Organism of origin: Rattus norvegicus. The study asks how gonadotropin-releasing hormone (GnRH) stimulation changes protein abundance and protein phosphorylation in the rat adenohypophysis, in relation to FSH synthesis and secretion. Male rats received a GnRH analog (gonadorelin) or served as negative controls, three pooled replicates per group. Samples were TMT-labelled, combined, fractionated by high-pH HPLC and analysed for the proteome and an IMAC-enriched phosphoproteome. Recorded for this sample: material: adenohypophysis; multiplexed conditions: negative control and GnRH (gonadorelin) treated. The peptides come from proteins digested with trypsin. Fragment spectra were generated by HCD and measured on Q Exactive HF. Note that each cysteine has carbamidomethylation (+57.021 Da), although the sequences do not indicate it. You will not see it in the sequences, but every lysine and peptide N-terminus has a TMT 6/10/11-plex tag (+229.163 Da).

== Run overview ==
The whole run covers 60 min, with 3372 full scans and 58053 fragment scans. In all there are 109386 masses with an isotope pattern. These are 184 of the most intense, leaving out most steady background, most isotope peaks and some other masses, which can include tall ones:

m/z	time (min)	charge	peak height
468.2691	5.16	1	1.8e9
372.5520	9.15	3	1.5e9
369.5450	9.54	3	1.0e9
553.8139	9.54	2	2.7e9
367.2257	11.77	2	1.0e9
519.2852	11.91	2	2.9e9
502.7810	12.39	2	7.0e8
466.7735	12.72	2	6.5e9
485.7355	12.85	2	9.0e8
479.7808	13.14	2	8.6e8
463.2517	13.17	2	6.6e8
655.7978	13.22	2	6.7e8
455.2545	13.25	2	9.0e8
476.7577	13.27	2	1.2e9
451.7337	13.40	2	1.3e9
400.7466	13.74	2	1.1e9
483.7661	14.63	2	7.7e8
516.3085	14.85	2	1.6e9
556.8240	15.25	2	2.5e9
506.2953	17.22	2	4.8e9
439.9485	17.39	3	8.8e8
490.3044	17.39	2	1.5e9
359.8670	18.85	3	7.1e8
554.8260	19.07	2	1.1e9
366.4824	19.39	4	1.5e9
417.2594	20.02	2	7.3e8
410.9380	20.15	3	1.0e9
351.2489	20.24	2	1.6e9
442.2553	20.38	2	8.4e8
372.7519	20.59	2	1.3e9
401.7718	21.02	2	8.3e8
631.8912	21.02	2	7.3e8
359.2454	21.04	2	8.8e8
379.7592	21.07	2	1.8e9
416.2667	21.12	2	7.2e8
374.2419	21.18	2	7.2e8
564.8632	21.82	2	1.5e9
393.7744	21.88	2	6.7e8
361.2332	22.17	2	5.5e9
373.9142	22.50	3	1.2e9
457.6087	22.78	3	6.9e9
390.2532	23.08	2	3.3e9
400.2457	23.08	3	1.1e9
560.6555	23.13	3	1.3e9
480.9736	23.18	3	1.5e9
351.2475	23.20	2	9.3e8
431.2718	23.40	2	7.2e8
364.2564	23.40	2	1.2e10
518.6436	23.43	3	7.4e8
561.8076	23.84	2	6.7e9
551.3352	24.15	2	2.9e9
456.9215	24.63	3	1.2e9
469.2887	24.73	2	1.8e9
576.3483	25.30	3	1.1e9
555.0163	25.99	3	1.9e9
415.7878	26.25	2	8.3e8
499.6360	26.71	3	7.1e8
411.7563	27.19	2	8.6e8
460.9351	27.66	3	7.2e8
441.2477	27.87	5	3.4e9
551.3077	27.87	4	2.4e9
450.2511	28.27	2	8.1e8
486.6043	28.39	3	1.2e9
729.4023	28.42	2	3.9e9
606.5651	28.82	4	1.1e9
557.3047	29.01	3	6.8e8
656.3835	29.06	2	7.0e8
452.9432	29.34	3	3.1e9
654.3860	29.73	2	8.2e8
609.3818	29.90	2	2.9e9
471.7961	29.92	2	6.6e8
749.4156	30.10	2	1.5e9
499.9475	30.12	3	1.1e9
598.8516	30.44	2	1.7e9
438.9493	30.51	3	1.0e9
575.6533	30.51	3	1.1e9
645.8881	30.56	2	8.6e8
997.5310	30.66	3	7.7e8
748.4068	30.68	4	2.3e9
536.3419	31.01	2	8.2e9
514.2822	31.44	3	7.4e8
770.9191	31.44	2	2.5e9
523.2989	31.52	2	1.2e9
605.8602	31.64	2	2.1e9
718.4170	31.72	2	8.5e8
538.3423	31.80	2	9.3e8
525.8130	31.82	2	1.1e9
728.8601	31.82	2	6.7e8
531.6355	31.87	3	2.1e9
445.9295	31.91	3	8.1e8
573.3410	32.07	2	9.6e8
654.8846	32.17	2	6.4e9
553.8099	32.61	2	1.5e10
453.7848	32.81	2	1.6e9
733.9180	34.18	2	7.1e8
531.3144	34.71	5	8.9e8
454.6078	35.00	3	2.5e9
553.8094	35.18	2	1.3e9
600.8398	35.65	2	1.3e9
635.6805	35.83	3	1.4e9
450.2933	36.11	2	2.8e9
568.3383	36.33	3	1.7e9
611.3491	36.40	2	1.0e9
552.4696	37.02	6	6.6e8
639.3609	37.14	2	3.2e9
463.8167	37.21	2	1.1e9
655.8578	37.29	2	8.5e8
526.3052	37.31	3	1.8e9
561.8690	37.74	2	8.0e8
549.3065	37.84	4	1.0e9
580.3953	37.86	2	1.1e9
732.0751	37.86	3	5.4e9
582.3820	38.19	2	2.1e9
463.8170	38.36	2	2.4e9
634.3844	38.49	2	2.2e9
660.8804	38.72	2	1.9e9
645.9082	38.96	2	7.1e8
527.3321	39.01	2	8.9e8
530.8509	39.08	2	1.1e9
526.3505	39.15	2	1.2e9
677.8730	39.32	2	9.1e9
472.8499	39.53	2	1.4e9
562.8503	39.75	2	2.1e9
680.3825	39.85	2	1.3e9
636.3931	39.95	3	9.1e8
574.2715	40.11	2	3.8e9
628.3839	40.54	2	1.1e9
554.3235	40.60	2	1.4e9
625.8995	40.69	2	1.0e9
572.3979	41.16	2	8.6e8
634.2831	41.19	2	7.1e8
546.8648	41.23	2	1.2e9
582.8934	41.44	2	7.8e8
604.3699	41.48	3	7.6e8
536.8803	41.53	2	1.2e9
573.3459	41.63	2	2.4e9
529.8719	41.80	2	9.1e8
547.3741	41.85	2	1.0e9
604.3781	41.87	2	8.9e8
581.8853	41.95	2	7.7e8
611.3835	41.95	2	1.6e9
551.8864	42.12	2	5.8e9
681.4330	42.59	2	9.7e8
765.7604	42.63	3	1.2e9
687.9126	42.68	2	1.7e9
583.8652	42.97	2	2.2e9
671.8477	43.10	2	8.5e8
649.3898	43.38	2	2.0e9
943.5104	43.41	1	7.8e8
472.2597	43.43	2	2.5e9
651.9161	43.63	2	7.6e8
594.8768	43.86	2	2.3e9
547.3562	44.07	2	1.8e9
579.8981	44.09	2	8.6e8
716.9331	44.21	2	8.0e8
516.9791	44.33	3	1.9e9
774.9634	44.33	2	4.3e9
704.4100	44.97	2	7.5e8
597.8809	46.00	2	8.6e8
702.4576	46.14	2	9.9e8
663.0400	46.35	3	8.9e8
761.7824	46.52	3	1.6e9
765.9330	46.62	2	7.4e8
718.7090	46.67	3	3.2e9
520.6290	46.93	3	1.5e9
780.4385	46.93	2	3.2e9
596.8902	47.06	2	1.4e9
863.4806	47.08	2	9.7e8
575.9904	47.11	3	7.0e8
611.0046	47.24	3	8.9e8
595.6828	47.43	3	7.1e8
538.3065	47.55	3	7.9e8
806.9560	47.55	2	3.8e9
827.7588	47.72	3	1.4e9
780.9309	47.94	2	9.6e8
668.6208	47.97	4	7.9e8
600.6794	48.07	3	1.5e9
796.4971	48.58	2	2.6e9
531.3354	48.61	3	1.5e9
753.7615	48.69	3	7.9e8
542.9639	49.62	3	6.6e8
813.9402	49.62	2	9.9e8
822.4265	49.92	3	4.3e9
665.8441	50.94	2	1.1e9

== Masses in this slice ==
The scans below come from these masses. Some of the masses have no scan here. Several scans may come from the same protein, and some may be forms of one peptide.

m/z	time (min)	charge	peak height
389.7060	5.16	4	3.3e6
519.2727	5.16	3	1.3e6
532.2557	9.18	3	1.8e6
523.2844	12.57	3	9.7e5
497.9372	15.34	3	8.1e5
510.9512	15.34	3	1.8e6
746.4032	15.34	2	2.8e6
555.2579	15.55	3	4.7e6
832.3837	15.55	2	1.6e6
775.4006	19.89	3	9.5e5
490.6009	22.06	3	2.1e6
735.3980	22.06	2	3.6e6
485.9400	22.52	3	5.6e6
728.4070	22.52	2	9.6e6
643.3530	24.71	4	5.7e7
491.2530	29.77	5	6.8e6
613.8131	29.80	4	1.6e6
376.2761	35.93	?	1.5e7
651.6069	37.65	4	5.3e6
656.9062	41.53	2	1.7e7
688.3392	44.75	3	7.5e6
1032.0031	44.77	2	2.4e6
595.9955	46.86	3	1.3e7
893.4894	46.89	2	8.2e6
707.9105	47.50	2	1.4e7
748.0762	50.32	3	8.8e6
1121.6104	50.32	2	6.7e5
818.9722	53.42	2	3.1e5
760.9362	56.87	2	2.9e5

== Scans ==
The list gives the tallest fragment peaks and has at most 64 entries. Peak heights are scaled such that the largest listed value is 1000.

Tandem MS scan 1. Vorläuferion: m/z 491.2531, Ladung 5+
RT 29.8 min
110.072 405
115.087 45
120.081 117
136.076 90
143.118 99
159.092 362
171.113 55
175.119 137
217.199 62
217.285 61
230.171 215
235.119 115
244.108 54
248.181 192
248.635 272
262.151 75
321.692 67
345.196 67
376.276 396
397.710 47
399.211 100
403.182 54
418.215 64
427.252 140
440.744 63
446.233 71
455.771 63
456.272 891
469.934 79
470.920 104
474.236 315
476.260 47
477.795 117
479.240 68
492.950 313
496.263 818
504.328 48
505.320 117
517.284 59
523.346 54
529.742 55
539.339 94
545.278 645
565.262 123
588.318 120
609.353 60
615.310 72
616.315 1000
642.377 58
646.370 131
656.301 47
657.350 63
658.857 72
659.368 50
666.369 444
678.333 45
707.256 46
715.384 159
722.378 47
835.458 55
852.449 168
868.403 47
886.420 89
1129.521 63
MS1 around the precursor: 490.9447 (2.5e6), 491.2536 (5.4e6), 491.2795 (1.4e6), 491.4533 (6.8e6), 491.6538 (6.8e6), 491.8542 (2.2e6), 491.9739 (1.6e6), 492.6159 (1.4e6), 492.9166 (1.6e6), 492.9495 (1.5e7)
Matched peaks: 110.072 imm. H; 143.118 int AV-CO; 159.092 imm. W; 171.113 int AV; 175.119 y1; 230.171 intact tag; 235.119 int HP; 244.108 int WG; 248.635 y4²⁺; 262.151 y2; 345.196 b1; 399.211 y3; 403.182 int AGHH; 418.215 y7-NH3²⁺; 474.236 b2; 479.240 y4-NH3; 496.263 y4; 517.284 a3; 545.278 b3; 588.318 a4; 609.353 y5; 615.310 b16³⁺; 616.315 b4; 656.301 int PDSLWG; 666.369 y6; 715.384 b5; 852.449 y7
Plausible peptides:
  DEAAVAAGHHPDSLWGLPHSR - 0.99

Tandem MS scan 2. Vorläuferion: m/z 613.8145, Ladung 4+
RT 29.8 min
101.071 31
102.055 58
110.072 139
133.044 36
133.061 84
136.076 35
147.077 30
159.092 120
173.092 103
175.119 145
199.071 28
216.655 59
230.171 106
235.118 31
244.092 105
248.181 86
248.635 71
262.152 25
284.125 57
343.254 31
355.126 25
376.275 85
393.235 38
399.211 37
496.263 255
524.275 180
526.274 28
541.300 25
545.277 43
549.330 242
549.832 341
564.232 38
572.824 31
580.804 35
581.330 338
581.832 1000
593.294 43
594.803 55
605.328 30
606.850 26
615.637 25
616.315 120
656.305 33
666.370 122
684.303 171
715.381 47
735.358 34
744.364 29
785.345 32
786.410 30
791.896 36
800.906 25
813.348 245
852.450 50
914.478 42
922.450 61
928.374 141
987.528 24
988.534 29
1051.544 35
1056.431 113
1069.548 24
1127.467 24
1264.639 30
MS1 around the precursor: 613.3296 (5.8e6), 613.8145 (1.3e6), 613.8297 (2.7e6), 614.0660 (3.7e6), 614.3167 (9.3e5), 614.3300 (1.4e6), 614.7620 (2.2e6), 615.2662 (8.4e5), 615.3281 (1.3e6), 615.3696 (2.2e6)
The same neutral mass as scan 1, at another charge and at about the same time. Shared peaks include that scan's b5, y1, y2, y3, y4, y4²⁺, y6 and y7.
Matched peaks: 102.055 imm. E; 110.072 imm. H; 159.092 imm. W; 175.119 y1; 230.171 intact tag; 248.635 y4²⁺; 262.152 y2; 399.211 y3; 496.263 y4; 526.274 b9²⁺; 545.277 b3; 594.803 b10²⁺; 616.315 b4; 656.305 int PDSLWG; 666.370 y6; 715.381 b5; 735.358 b13-H2O²⁺; 744.364 b13²⁺; 791.896 b14-H2O²⁺; 800.906 b14²⁺; 852.450 y7; 914.478 b8; 922.450 b16²⁺; 1051.544 b9; 1264.639 y11
Plausible peptides:
  DEAAVAAGHHPDSLWGLPHSR - 0.99

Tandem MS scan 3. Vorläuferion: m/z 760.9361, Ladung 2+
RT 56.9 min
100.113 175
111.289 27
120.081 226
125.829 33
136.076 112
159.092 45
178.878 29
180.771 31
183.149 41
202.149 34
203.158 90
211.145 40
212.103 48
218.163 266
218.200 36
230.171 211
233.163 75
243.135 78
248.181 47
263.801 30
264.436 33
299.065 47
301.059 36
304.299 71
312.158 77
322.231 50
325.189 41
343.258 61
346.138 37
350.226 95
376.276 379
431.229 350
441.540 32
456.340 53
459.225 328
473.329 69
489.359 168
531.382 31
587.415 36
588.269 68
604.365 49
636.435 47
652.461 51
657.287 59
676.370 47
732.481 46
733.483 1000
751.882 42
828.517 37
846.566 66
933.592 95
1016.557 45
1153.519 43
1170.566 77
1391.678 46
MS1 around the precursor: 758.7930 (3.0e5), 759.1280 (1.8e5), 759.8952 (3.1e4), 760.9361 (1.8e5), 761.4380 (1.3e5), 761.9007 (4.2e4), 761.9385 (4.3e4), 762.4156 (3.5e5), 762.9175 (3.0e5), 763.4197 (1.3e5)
Matched peaks: nothing assigned
Plausible peptides: no peptide assigned

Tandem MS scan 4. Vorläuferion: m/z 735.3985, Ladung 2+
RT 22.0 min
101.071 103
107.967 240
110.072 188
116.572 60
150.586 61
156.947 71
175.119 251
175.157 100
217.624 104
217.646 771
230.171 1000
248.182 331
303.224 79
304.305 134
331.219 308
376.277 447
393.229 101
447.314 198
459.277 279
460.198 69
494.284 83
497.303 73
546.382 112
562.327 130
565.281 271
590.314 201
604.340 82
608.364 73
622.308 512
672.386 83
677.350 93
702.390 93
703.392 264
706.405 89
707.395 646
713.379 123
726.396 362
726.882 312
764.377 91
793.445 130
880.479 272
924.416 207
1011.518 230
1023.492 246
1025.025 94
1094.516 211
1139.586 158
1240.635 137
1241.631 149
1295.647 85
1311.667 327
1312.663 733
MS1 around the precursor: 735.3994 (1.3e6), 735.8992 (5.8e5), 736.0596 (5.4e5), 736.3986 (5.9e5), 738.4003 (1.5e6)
Matched peaks: 101.071 imm. Q; 230.171 intact tag; 303.224 a1; 331.219 b1; 376.277 y1; 447.314 y2; 459.277 b2; 546.382 y3; 562.327 a3; 590.314 b3; 677.350 b4; 706.405 y4; 726.396 precursor-H2O²⁺; 726.882 precursor-NH3²⁺; 764.377 b5; 793.445 y5; 880.479 y6; 924.416 b6; 1011.518 y7; 1023.492 b7; 1094.516 b8; 1139.586 y8
Plausible peptides:
  TQMSSCVAK - 0.99

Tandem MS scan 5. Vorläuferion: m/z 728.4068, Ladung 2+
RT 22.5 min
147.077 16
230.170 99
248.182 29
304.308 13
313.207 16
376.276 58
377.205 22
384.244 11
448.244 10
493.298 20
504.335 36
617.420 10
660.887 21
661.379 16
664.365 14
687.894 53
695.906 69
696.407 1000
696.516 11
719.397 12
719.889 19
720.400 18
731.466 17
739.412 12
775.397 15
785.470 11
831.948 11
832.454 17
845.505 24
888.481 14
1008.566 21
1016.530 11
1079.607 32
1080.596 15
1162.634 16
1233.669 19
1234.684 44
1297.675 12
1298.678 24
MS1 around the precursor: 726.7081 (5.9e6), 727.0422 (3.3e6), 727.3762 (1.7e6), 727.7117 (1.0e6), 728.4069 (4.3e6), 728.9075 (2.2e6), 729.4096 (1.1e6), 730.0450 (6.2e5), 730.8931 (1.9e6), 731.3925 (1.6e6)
Matched peaks: 230.170 intact tag; 376.276 y1; 377.205 b1; 384.244 b2-CH4SO; 448.244 b2; 504.335 y2; 617.420 y3; 696.407 precursor-CH4SO²⁺; 719.397 precursor-H2O²⁺; 719.889 precursor-NH3²⁺; 731.466 y4; 775.397 b5-CH4SO; 845.505 y5; 888.481 b6-CH4SO; 1008.566 y6; 1016.530 b7-CH4SO; 1079.607 y7
Plausible peptides:
  M(+15.99)AYNNIQK - 0.90

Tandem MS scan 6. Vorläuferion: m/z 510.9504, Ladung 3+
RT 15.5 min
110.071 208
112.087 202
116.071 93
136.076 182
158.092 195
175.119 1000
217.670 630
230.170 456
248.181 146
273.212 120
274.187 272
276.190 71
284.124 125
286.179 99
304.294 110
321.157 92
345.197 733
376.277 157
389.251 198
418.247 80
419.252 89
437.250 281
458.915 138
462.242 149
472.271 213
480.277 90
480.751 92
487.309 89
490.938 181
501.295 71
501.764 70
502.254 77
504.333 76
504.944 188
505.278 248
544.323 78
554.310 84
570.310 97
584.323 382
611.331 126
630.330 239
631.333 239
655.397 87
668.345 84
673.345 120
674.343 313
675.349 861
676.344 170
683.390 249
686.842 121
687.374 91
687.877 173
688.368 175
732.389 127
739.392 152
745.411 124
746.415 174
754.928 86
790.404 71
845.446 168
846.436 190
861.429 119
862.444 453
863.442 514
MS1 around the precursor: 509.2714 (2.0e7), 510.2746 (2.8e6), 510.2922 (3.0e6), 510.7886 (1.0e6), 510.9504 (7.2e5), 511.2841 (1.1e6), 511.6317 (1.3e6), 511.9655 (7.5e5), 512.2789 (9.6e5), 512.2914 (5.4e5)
Matched peaks: nothing assigned
Plausible peptides: none found

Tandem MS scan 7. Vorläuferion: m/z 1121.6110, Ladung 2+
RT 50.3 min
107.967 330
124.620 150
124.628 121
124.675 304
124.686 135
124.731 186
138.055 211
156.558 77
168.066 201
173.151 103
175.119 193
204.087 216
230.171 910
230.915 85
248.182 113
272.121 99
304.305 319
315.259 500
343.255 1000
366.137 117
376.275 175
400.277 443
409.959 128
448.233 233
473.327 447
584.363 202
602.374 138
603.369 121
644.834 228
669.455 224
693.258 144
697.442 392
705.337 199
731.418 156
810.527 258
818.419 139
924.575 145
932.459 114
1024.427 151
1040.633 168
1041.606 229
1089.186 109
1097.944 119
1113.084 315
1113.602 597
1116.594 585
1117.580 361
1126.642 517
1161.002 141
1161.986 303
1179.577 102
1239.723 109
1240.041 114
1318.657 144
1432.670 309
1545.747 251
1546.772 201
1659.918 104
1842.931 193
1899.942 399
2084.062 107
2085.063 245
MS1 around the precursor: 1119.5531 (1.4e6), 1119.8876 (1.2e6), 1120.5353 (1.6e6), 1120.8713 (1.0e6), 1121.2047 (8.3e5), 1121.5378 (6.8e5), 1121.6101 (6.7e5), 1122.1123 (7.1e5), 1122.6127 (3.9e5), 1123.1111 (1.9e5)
Matched peaks: 175.119 y1; 230.171 intact tag; 315.259 a1; 343.255 b1; 400.277 b2; 448.233 y3; 584.363 b4; 669.455 a5; 697.442 b5; 705.337 y6; 810.527 b6; 818.419 y7; 924.575 b7; 932.459 y8; 1113.084 precursor-NH3²⁺; 1116.594 y10; 1126.642 b9; 1239.723 b10; 1318.657 y12; 1432.670 y13; 1545.747 y14; 1842.931 y17; 1899.942 y18
Plausible peptides:
  IGPSILNSDLANLGAECLR - 0.99

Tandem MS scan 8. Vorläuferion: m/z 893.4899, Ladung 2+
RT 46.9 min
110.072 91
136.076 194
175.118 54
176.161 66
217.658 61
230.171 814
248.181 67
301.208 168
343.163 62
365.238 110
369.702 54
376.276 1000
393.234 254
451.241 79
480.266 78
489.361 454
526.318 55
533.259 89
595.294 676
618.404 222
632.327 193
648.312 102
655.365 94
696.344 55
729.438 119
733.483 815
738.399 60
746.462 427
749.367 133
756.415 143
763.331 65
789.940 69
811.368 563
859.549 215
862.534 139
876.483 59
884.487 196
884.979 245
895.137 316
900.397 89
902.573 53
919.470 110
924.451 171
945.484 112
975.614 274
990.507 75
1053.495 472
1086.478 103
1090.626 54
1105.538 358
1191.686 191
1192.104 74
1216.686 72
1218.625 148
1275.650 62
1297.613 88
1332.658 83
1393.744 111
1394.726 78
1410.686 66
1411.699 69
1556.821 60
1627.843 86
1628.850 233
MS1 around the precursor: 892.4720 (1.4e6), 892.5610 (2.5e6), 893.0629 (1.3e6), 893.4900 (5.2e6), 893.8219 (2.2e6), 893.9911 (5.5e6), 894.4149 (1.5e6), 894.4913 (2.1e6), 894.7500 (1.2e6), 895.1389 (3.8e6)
Matched peaks: 136.076 imm. Y; 230.171 intact tag; 365.238 a1; 376.276 y1; 393.234 b1; 480.266 b2; 489.361 y2; 595.294 b3; 696.344 b4; 733.483 y4; 811.368 b5; 884.487 precursor-H2O²⁺; 884.979 precursor-NH3²⁺; 924.451 b6; 975.614 y6; 1053.495 b7; 1090.626 y7; 1191.686 y8; 1297.613 b9; 1393.744 y10
Plausible peptides:
  YSDTDIEPFLK - 0.99
Likely interfering peptide: YSDPGPVYDCLVWHDGETWR, 3+, precursor 894.42. Ions: 175.118 y1; 648.312 y5; 749.367 b5; 900.397 y7; 945.484 b7; 1086.478 y8

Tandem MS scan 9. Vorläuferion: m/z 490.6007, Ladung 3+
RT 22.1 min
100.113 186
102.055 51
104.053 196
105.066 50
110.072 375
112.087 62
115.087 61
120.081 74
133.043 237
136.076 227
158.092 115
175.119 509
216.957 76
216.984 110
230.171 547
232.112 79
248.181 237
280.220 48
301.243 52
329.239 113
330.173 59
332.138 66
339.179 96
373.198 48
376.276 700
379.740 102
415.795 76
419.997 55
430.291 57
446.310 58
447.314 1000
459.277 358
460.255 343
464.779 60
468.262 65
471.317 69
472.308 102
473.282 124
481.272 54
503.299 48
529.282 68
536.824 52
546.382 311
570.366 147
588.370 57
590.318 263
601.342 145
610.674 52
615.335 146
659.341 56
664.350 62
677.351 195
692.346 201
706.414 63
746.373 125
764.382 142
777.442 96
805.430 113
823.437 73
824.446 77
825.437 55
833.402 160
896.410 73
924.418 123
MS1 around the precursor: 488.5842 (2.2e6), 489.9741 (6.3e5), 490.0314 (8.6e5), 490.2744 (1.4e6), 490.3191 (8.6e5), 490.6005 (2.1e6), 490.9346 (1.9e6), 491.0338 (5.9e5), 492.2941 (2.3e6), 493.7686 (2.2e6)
The same neutral mass as scan 4, in a different charge state and at about the same time. Recurring here: scan 4's b3, b4, b5, b6, y1, y2, y3 and y4.
Matched peaks: 104.053 imm. M; 133.043 imm. C(cam); 230.171 intact tag; 376.276 y1; 430.291 y2-NH3; 447.314 y2; 459.277 b2; 546.382 y3; 590.318 b3; 659.341 b4-H2O; 677.351 b4; 706.414 y4; 746.373 b5-H2O; 764.382 b5; 924.418 b6
Plausible peptides:
  TQMSSCVAK - 0.99

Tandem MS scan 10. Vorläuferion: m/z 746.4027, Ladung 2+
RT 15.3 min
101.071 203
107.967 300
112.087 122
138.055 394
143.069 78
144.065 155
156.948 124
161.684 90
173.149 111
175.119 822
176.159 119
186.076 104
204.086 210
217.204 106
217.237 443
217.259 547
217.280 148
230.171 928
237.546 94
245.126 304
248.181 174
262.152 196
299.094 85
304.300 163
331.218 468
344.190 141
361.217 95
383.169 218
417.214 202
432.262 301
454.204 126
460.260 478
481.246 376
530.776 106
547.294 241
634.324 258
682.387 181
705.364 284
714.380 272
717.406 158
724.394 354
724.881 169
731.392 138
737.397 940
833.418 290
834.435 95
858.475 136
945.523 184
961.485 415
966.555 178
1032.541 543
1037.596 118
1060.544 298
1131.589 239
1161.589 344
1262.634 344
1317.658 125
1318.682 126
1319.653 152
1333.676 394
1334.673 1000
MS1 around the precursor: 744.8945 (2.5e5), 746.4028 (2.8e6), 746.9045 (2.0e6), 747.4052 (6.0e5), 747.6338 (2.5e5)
Matched peaks: 101.071 imm. Q; 112.087 imm. R-NH3; 175.119 y1; 230.171 intact tag; 245.126 y2-NH3; 262.152 y2; 331.218 b1; 344.190 y3-NH3; 361.217 y3; 432.262 y4; 460.260 b2; 547.294 b3; 634.324 b4; 705.364 b5; 737.397 precursor-H2O²⁺; 833.418 b6; 858.475 y8; 945.523 y9; 961.485 b7; 1032.541 y10; 1060.544 b8; 1131.589 b9; 1161.589 y11
Plausible peptides:
  TESSAQQVAVSR - 0.99

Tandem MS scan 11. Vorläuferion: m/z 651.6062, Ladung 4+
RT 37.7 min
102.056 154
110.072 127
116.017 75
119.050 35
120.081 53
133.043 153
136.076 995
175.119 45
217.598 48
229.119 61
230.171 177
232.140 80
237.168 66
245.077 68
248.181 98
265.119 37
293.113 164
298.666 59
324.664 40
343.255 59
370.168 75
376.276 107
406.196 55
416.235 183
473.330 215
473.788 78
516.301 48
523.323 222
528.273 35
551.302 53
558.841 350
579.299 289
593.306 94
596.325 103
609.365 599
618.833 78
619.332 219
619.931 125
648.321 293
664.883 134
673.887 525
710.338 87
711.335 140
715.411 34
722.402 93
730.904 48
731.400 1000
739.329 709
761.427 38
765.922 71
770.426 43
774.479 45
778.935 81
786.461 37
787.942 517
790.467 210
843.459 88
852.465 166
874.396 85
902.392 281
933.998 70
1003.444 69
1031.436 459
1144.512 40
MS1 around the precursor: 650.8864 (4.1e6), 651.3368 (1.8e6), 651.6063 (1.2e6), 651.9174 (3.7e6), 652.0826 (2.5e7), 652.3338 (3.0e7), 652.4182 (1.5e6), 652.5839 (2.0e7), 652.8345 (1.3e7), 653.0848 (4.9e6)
Matched peaks: nothing assigned
Plausible peptides: no peptide assigned
Several fragments fit a peptide of similar m/z: GEYCYELDETAVRPGYPK, 4+, precursor 652.08. Ions: 376.276 y1; 416.235 b2; 473.330 y2; 579.299 b3; 739.329 b4; 790.467 y5; 902.392 b5; 1031.436 b6; 1144.512 b7

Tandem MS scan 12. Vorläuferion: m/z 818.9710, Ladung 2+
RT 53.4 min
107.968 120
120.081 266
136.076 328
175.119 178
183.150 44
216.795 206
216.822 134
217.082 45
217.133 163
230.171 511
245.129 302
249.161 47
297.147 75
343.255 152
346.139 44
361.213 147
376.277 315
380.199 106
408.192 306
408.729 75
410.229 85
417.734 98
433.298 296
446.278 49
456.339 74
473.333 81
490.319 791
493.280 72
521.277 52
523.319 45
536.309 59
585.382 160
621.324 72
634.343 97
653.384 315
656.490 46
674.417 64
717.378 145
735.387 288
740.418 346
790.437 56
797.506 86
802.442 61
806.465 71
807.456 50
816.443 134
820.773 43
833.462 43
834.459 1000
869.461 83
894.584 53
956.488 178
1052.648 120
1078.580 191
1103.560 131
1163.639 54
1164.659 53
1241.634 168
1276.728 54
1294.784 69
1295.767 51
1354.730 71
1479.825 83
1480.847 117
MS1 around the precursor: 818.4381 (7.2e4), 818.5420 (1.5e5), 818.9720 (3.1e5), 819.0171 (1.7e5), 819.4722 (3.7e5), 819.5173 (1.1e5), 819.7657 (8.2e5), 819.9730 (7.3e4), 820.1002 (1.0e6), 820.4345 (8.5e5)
Matched peaks: 120.081 imm. F; 175.119 y1; 230.171 intact tag; 361.213 b1; 408.729 y7²⁺; 446.278 y4; 674.417 b4; 816.443 y7; 1163.639 y10; 1276.728 y11
Plausible peptides:
  MISLFQIESLAR - 0.75
  MKEGENNK - 0.10
  other - 0.15

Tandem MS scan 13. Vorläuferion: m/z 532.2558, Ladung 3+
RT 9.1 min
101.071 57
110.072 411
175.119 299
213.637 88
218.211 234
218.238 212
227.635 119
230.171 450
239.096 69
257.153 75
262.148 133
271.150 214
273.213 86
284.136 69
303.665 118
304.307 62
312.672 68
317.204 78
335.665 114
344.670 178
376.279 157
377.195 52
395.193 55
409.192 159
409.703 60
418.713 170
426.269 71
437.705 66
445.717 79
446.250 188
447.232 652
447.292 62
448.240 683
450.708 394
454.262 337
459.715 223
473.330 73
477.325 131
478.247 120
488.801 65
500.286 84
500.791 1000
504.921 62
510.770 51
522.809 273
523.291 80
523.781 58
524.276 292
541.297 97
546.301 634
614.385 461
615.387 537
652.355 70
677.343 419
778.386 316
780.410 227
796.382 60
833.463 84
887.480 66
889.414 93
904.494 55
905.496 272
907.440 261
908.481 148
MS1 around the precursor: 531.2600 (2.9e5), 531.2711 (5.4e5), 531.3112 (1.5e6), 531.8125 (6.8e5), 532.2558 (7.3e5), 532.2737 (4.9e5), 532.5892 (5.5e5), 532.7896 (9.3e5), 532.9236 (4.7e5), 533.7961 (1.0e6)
Matched peaks: 101.071 imm. Q; 110.072 imm. H; 175.119 y1; 227.635 b2²⁺; 230.171 intact tag; 262.148 b3-H2O²⁺; 271.150 b3²⁺; 317.204 b1; 335.665 b4-H2O²⁺; 344.670 b4²⁺; 409.192 b5²⁺; 426.269 a2; 447.232 y4; 450.708 b6-H2O²⁺; 454.262 b2; 459.715 b6²⁺; 523.291 b3-H2O; 541.297 b3; 546.301 y5; 677.343 y6; 778.386 y7; 889.414 y8-H2O; 907.440 y8
Plausible peptides:
  SHSM(+15.99)ETMVGSQR - 0.99

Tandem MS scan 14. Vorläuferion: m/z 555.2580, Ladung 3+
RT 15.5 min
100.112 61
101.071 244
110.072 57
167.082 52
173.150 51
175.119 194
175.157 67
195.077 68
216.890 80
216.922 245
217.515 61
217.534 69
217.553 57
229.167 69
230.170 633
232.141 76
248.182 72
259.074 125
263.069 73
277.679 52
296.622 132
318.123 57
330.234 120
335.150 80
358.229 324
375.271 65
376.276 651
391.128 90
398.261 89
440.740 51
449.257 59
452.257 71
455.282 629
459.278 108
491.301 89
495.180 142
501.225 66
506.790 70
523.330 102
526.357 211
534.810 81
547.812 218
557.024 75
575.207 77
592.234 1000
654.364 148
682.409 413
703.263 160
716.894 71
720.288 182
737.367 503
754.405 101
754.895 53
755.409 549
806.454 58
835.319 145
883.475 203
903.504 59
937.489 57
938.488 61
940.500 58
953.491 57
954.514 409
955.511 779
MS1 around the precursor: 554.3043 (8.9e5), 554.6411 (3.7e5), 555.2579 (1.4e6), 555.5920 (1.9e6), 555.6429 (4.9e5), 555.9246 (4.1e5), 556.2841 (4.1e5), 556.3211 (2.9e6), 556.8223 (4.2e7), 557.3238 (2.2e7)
Matched peaks: 101.071 imm. Q; 175.119 y1; 230.170 intact tag; 296.622 y4²⁺; 318.123 y2-NH3; 335.150 y2; 391.128 int QM(+15.99)D; 398.261 b2; 455.282 b3; 495.180 y3; 575.207 y4-NH3; 592.234 y4; 682.409 b5; 703.263 y5-NH3; 720.288 y5; 835.319 y6
Plausible peptides:
  PAGVQM(+15.99)DQPCCR - 0.99

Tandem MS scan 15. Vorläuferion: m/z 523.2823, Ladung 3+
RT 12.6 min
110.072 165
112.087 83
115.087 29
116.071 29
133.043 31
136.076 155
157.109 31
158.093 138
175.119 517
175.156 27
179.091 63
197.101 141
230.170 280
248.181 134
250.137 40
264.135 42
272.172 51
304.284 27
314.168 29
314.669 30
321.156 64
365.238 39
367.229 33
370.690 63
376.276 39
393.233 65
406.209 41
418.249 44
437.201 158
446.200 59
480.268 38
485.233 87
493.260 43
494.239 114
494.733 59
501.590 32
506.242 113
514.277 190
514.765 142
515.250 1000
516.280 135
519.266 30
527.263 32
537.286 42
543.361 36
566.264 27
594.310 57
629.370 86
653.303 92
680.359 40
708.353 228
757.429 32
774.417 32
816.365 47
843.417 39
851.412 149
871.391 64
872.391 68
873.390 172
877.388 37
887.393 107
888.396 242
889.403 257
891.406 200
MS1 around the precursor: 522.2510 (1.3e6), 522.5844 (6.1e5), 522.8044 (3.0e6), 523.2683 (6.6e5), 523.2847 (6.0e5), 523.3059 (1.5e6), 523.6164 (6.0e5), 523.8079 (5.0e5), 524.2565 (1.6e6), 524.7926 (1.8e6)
Matched peaks: 110.072 imm. H; 112.087 imm. R-NH3; 133.043 imm. C(cam); 157.109 y1-H2O; 158.093 y1-NH3; 175.119 y1; 230.170 intact tag; 264.135 b2²⁺; 367.229 b1; 370.690 b4²⁺; 406.209 b5²⁺; 527.263 b2; 629.370 y6; 757.429 y7
Plausible peptides:
  HCVNAQGQVAVR - 0.99

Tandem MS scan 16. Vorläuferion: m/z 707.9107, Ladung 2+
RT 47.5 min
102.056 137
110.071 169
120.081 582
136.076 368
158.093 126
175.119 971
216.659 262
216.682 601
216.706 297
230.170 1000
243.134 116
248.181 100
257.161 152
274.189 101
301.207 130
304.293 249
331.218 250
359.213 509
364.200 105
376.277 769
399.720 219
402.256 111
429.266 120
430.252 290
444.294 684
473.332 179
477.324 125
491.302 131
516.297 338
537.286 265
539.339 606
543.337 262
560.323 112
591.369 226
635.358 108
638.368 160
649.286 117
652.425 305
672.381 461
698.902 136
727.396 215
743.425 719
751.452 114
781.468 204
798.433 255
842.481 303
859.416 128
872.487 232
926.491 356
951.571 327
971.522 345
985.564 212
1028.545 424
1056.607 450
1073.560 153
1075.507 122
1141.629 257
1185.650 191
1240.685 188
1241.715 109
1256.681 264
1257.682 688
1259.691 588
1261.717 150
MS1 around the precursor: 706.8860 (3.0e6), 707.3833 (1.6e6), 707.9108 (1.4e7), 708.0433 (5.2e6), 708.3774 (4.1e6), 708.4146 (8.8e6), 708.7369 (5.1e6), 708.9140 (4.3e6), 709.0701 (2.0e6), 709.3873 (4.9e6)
Matched peaks: 102.056 imm. E; 158.093 y1-NH3; 175.119 y1; 230.170 intact tag; 257.161 y2-NH3; 274.189 y2; 331.218 a1; 359.213 b1; 402.256 a2; 430.252 b2; 444.294 y4; 543.337 b3; 672.381 b4; 698.902 precursor-H2O²⁺; 743.425 b5; 842.481 b6; 872.487 y8; 971.522 b7; 985.564 y9; 1028.545 b8; 1056.607 y10; 1141.629 b9; 1240.685 b10
Plausible peptides:
  EALEAVEGLVR - 0.99

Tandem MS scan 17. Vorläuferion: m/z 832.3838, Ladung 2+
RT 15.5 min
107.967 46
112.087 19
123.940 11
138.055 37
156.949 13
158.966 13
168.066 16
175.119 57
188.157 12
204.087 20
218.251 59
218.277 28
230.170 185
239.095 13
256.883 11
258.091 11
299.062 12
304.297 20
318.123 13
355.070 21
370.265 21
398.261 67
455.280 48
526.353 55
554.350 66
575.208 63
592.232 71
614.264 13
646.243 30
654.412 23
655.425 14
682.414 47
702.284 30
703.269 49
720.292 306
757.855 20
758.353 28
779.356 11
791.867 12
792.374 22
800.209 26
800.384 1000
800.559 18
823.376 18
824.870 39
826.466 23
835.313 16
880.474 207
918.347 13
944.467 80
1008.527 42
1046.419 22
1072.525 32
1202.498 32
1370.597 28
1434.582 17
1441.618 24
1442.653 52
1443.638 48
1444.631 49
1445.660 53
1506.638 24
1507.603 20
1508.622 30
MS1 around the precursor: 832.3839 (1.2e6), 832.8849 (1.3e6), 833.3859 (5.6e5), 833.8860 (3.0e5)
The same neutral mass as scan 14, at another charge and at about the same time. Recurring here: scan 14's b2, b3, b5, y1, y4, y5 and y6.
Matched peaks: 112.087 imm. R-NH3; 175.119 y1; 230.170 intact tag; 318.123 y2-NH3; 370.265 a2; 398.261 b2; 455.280 b3; 526.353 a4; 554.350 b4; 575.208 y4-NH3; 592.232 y4; 654.412 a5; 682.414 b5; 703.269 y5-NH3; 720.292 y5; 800.384 precursor-CH4SO²⁺; 823.376 precursor-H2O²⁺; 835.313 y6; 880.474 b7-CH4SO; 944.467 b7; 1008.527 b8-CH4SO; 1046.419 y8-CH4SO; 1072.525 b8; 1202.498 y10-CH4SO
Plausible peptides:
  PAGVQM(+15.99)DQPCCR - 0.99

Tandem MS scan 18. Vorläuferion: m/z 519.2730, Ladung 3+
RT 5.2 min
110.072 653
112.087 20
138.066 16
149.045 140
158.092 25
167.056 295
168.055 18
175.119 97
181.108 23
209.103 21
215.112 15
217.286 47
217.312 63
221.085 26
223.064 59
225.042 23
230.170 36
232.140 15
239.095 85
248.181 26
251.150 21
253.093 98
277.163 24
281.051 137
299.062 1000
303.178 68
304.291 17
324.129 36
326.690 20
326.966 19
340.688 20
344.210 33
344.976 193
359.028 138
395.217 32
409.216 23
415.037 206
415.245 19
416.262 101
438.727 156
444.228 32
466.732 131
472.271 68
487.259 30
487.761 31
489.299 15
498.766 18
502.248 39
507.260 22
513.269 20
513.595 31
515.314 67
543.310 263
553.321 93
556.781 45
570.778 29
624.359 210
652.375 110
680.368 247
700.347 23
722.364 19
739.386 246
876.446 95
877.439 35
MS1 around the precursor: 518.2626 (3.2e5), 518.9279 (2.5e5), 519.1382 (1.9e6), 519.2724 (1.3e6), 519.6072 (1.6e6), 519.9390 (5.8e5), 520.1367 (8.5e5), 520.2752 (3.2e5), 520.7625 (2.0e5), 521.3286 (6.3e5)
Matched peaks: 110.072 imm. H; 112.087 imm. R-NH3; 158.092 y1-NH3; 175.119 y1; 181.108 int AH-CO; 209.103 int AH; 215.112 y2-NH3; 230.170 intact tag; 232.140 y2; 251.150 int HL; 253.093 int HD; 277.163 y5²⁺; 303.178 y3; 324.129 int HDA; 340.688 b5²⁺; 344.210 b1; 409.216 b6²⁺; 416.262 y4; 438.727 y8²⁺; 466.732 b7²⁺; 472.271 b3; 502.248 b8²⁺; 507.260 y9²⁺; 513.269 precursor-H2O³⁺; 513.595 precursor-NH3³⁺; 515.314 a4; 543.310 b4; 553.321 y5; 570.778 b9²⁺; 624.359 y6; 652.375 a5; 680.368 b5; 722.364 y7-NH3; 739.386 y7; 876.446 y8
Plausible peptides:
  NAGAHHDAHLAGR - 0.99

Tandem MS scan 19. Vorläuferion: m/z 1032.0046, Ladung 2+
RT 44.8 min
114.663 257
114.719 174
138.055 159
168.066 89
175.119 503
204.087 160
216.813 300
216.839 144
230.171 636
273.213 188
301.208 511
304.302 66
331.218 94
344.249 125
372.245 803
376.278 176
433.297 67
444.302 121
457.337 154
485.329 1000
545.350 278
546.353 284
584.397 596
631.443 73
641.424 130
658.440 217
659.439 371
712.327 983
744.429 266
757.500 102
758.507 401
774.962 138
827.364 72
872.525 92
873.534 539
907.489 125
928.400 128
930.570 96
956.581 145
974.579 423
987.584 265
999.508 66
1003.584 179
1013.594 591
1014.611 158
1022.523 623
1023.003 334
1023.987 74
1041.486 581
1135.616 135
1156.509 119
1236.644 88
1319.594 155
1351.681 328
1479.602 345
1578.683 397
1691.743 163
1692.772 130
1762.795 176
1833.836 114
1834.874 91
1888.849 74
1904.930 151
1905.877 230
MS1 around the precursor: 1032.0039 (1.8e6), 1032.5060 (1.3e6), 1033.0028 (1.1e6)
Matched peaks: 175.119 y1; 230.171 intact tag; 273.213 a1; 301.208 b1; 344.249 a2; 372.245 b2; 457.337 a3; 485.329 b3; 584.397 b4; 712.327 y6; 744.429 b5; 827.364 y7; 907.489 b6; 928.400 y8; 1022.523 b7; 1023.003 precursor-H2O²⁺; 1041.486 y9; 1135.616 b8; 1156.509 y10; 1236.644 b9; 1319.594 y11; 1351.681 b10; 1479.602 y12; 1578.683 y13; 1691.743 y14; 1762.795 y15
Plausible peptides:
  AAIVCYDLTDSSSFER - 0.99

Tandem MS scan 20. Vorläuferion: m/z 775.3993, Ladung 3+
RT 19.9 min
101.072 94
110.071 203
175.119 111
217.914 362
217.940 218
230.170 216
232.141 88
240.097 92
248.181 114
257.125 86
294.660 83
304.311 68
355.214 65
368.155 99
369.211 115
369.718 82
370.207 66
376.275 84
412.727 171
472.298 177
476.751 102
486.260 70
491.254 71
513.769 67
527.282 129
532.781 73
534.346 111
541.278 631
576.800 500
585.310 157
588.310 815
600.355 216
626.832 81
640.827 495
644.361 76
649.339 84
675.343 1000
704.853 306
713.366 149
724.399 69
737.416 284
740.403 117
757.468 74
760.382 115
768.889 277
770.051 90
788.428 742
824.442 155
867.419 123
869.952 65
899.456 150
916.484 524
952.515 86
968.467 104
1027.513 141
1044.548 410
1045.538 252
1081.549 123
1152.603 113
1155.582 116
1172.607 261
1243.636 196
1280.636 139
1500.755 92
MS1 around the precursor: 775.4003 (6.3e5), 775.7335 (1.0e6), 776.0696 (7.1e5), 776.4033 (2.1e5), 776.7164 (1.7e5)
Matched peaks: 101.072 imm. Q; 110.071 imm. H; 175.119 y1; 230.170 intact tag; 232.141 y2; 257.125 int QQ; 294.660 y6²⁺; 369.211 b4²⁺; 370.207 int QQL; 412.727 b5²⁺; 472.298 b2; 476.751 b6²⁺; 491.254 y5; 513.769 y10-H2O²⁺; 541.278 b7²⁺; 576.800 b8²⁺; 588.310 y6; 600.355 b3; 640.827 b9²⁺; 675.343 y7; 704.853 b10²⁺; 737.416 b4; 760.382 b11-NH3²⁺; 768.889 b11²⁺; 788.428 y8; 824.442 b5; 899.456 y9-NH3; 916.484 y9; 952.515 b6; 1027.513 y10-NH3; 1044.548 y10; 1081.549 b7; 1152.603 b8; 1155.582 y11-NH3; 1172.607 y11; 1243.636 y12; 1280.636 b9; 1500.755 y14
Plausible peptides:
  LEQHSQQ(+0.98)AQQQLSPATSGR - 0.95

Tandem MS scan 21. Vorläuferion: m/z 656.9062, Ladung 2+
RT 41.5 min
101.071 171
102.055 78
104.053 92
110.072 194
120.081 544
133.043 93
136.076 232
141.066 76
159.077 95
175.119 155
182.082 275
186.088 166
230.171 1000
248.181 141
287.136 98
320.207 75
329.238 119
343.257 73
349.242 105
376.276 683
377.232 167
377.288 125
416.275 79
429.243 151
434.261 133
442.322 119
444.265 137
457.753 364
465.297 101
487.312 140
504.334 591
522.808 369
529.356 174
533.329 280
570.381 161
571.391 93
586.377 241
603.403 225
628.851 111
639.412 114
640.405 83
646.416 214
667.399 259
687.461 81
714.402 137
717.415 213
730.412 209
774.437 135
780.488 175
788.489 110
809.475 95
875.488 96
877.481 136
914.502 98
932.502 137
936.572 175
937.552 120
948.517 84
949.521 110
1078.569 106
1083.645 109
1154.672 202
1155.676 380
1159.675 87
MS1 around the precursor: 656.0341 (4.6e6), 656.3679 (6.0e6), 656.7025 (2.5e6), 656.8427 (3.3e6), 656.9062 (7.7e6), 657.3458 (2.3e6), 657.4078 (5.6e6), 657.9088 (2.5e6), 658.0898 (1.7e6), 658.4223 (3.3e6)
Matched peaks: 101.071 imm. Q; 120.081 imm. F; 136.076 imm. Y; 230.171 intact tag; 349.242 a1; 376.276 y1; 434.261 b2; 487.312 y2-NH3; 504.334 y2; 533.329 b3; 646.416 b4; 667.399 y3; 780.488 y4; 809.475 b5; 936.572 y6
Plausible peptides:
  FGVIYQK - 0.99

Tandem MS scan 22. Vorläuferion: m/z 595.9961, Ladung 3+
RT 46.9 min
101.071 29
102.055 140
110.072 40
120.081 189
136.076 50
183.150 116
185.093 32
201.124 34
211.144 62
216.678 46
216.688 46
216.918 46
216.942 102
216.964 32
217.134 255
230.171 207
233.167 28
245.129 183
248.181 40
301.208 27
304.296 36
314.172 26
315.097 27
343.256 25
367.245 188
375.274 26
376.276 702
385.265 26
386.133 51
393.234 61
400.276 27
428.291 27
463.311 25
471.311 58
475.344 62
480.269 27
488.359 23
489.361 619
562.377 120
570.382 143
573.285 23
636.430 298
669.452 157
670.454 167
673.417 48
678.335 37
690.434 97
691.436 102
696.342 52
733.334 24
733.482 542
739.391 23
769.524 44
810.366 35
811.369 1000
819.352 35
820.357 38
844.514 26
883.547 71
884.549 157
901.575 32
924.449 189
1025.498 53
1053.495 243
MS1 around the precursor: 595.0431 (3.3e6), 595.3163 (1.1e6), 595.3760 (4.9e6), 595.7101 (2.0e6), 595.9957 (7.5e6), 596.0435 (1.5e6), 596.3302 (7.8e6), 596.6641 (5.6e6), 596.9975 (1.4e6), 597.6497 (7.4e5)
The same neutral mass as scan 8, at another charge and at about the same time. Shared peaks include scan 8's b2, b4, b5, b6, b7, y1, y2 and y4.
Matched peaks: 102.055 imm. E; 120.081 imm. F; 136.076 imm. Y; 217.134 int PF-CO; 230.171 intact tag; 245.129 int PF; 367.245 y4²⁺; 376.276 y1; 393.234 b1; 480.269 b2; 489.361 y2; 636.430 y3; 678.335 b4-H2O; 696.342 b4; 733.482 y4; 811.369 b5; 844.514 y5-H2O; 924.449 b6; 1025.498 a7; 1053.495 b7
Plausible peptides:
  YSDTDIEPFLK - 0.99

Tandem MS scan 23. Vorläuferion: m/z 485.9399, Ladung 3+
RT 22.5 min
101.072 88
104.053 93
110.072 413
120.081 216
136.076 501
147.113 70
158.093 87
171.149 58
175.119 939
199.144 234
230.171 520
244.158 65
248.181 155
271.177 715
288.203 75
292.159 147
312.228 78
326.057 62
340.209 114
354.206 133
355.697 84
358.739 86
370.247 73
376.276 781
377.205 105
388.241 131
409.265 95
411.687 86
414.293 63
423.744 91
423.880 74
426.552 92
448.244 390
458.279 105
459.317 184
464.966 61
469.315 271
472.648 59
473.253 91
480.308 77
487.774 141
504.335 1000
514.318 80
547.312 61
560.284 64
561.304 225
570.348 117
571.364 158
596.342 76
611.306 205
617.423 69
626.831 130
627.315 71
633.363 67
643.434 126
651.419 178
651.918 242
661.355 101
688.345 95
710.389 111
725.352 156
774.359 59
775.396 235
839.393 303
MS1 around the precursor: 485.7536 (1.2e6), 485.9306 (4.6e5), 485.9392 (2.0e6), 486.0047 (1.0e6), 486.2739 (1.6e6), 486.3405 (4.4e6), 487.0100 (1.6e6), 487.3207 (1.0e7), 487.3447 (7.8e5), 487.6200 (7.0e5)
Same neutral mass as scan 5, in a different charge state and at about the same time. Recurring here: scan 5's b1, b2, y1, y2 and y3.
Matched peaks: 101.072 imm. Q; 104.053 imm. M; 136.076 imm. Y; 230.171 intact tag; 244.158 y2-NH3²⁺; 376.276 y1; 377.205 b1; 448.244 b2; 504.335 y2; 547.312 b3-CH4SO; 611.306 b3; 617.423 y3; 661.355 b4-CH4SO; 725.352 b4; 775.396 b5-CH4SO; 839.393 b5
Plausible peptides:
  M(+15.99)AYNNIQK - 0.99

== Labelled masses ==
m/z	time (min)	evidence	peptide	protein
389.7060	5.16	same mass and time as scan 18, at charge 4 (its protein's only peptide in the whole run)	NAGAHHDAHLAGR	Epb41l5 (or a close relative) (rests on one peptide)
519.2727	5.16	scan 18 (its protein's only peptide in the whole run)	NAGAHHDAHLAGR	Epb41l5 (or a close relative) (rests on one peptide)
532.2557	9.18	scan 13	SHSM(+15.99)ETMVGSQR	Rap1gap2
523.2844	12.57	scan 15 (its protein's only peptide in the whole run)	HCVNAQGQVAVR	Utp25 (rests on one peptide)
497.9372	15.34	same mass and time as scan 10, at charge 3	TESSAQQVAVSR	Brd2
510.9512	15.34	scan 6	no label	-
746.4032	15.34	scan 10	TESSAQQVAVSR	Brd2
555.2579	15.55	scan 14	PAGVQM(+15.99)DQPCCR	Sh3gl2
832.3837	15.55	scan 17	PAGVQM(+15.99)DQPCCR	Sh3gl2
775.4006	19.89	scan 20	LEQHSQQ(+0.98)AQQQLSPATSGR	Tor1aip1
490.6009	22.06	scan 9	TQMSSCVAK	Ckap5
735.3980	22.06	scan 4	TQMSSCVAK	Ckap5
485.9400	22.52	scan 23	M(+15.99)AYNNIQK	Tor1aip1
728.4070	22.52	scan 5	M(+15.99)AYNNIQK	Tor1aip1
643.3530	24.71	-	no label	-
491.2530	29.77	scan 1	DEAAVAAGHHPDSLWGLPHSR	Tor1aip1
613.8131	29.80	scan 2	DEAAVAAGHHPDSLWGLPHSR	Tor1aip1
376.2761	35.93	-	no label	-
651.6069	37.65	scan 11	no label	-
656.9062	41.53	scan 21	FGVIYQK	Rap1gap2
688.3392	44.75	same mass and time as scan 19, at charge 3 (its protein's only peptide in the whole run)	AAIVCYDLTDSSSFER	Rab24 (rests on one peptide)
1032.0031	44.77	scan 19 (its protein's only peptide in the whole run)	AAIVCYDLTDSSSFER	Rab24 (rests on one peptide)
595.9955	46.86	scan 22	YSDTDIEPFLK	Ckap5
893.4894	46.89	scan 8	YSDTDIEPFLK	Ckap5
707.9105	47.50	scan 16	EALEAVEGLVR	Ckap5
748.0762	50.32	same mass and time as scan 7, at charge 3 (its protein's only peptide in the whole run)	IGPSILNSDLANLGAECLR	Rpe (rests on one peptide)
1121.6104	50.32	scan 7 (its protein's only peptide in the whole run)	IGPSILNSDLANLGAECLR	Rpe (rests on one peptide)
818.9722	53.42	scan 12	MISLFQIESLAR (uncertain)	Ckap5, if the peptide is right
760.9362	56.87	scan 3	no label	-

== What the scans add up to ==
- Scans 1, 2, 5, 20 and 23: 3 peptides of Torsin-1A-interacting protein 1 (Tor1aip1, Q5PQX1). These scans cover residues 130-148, 247-267 and 302-309 of its 583 residues.
- Scans 4, 8, 9, 16 and 22: 3 peptides of Cytoskeleton-associated protein 5 (Ckap5, A0A8I6ALB1). These scans cover residues 298-308, 1198-1206 and 1868-1878 of its 2040 residues. Scan 12 may belong here too.
- Scans 13 and 21: 2 peptides of RAP1 GTPase activating protein 2 (Rap1gap2, A0A8I6AMZ1). These scans cover residues 339-345 and 582-593 of its 808 residues.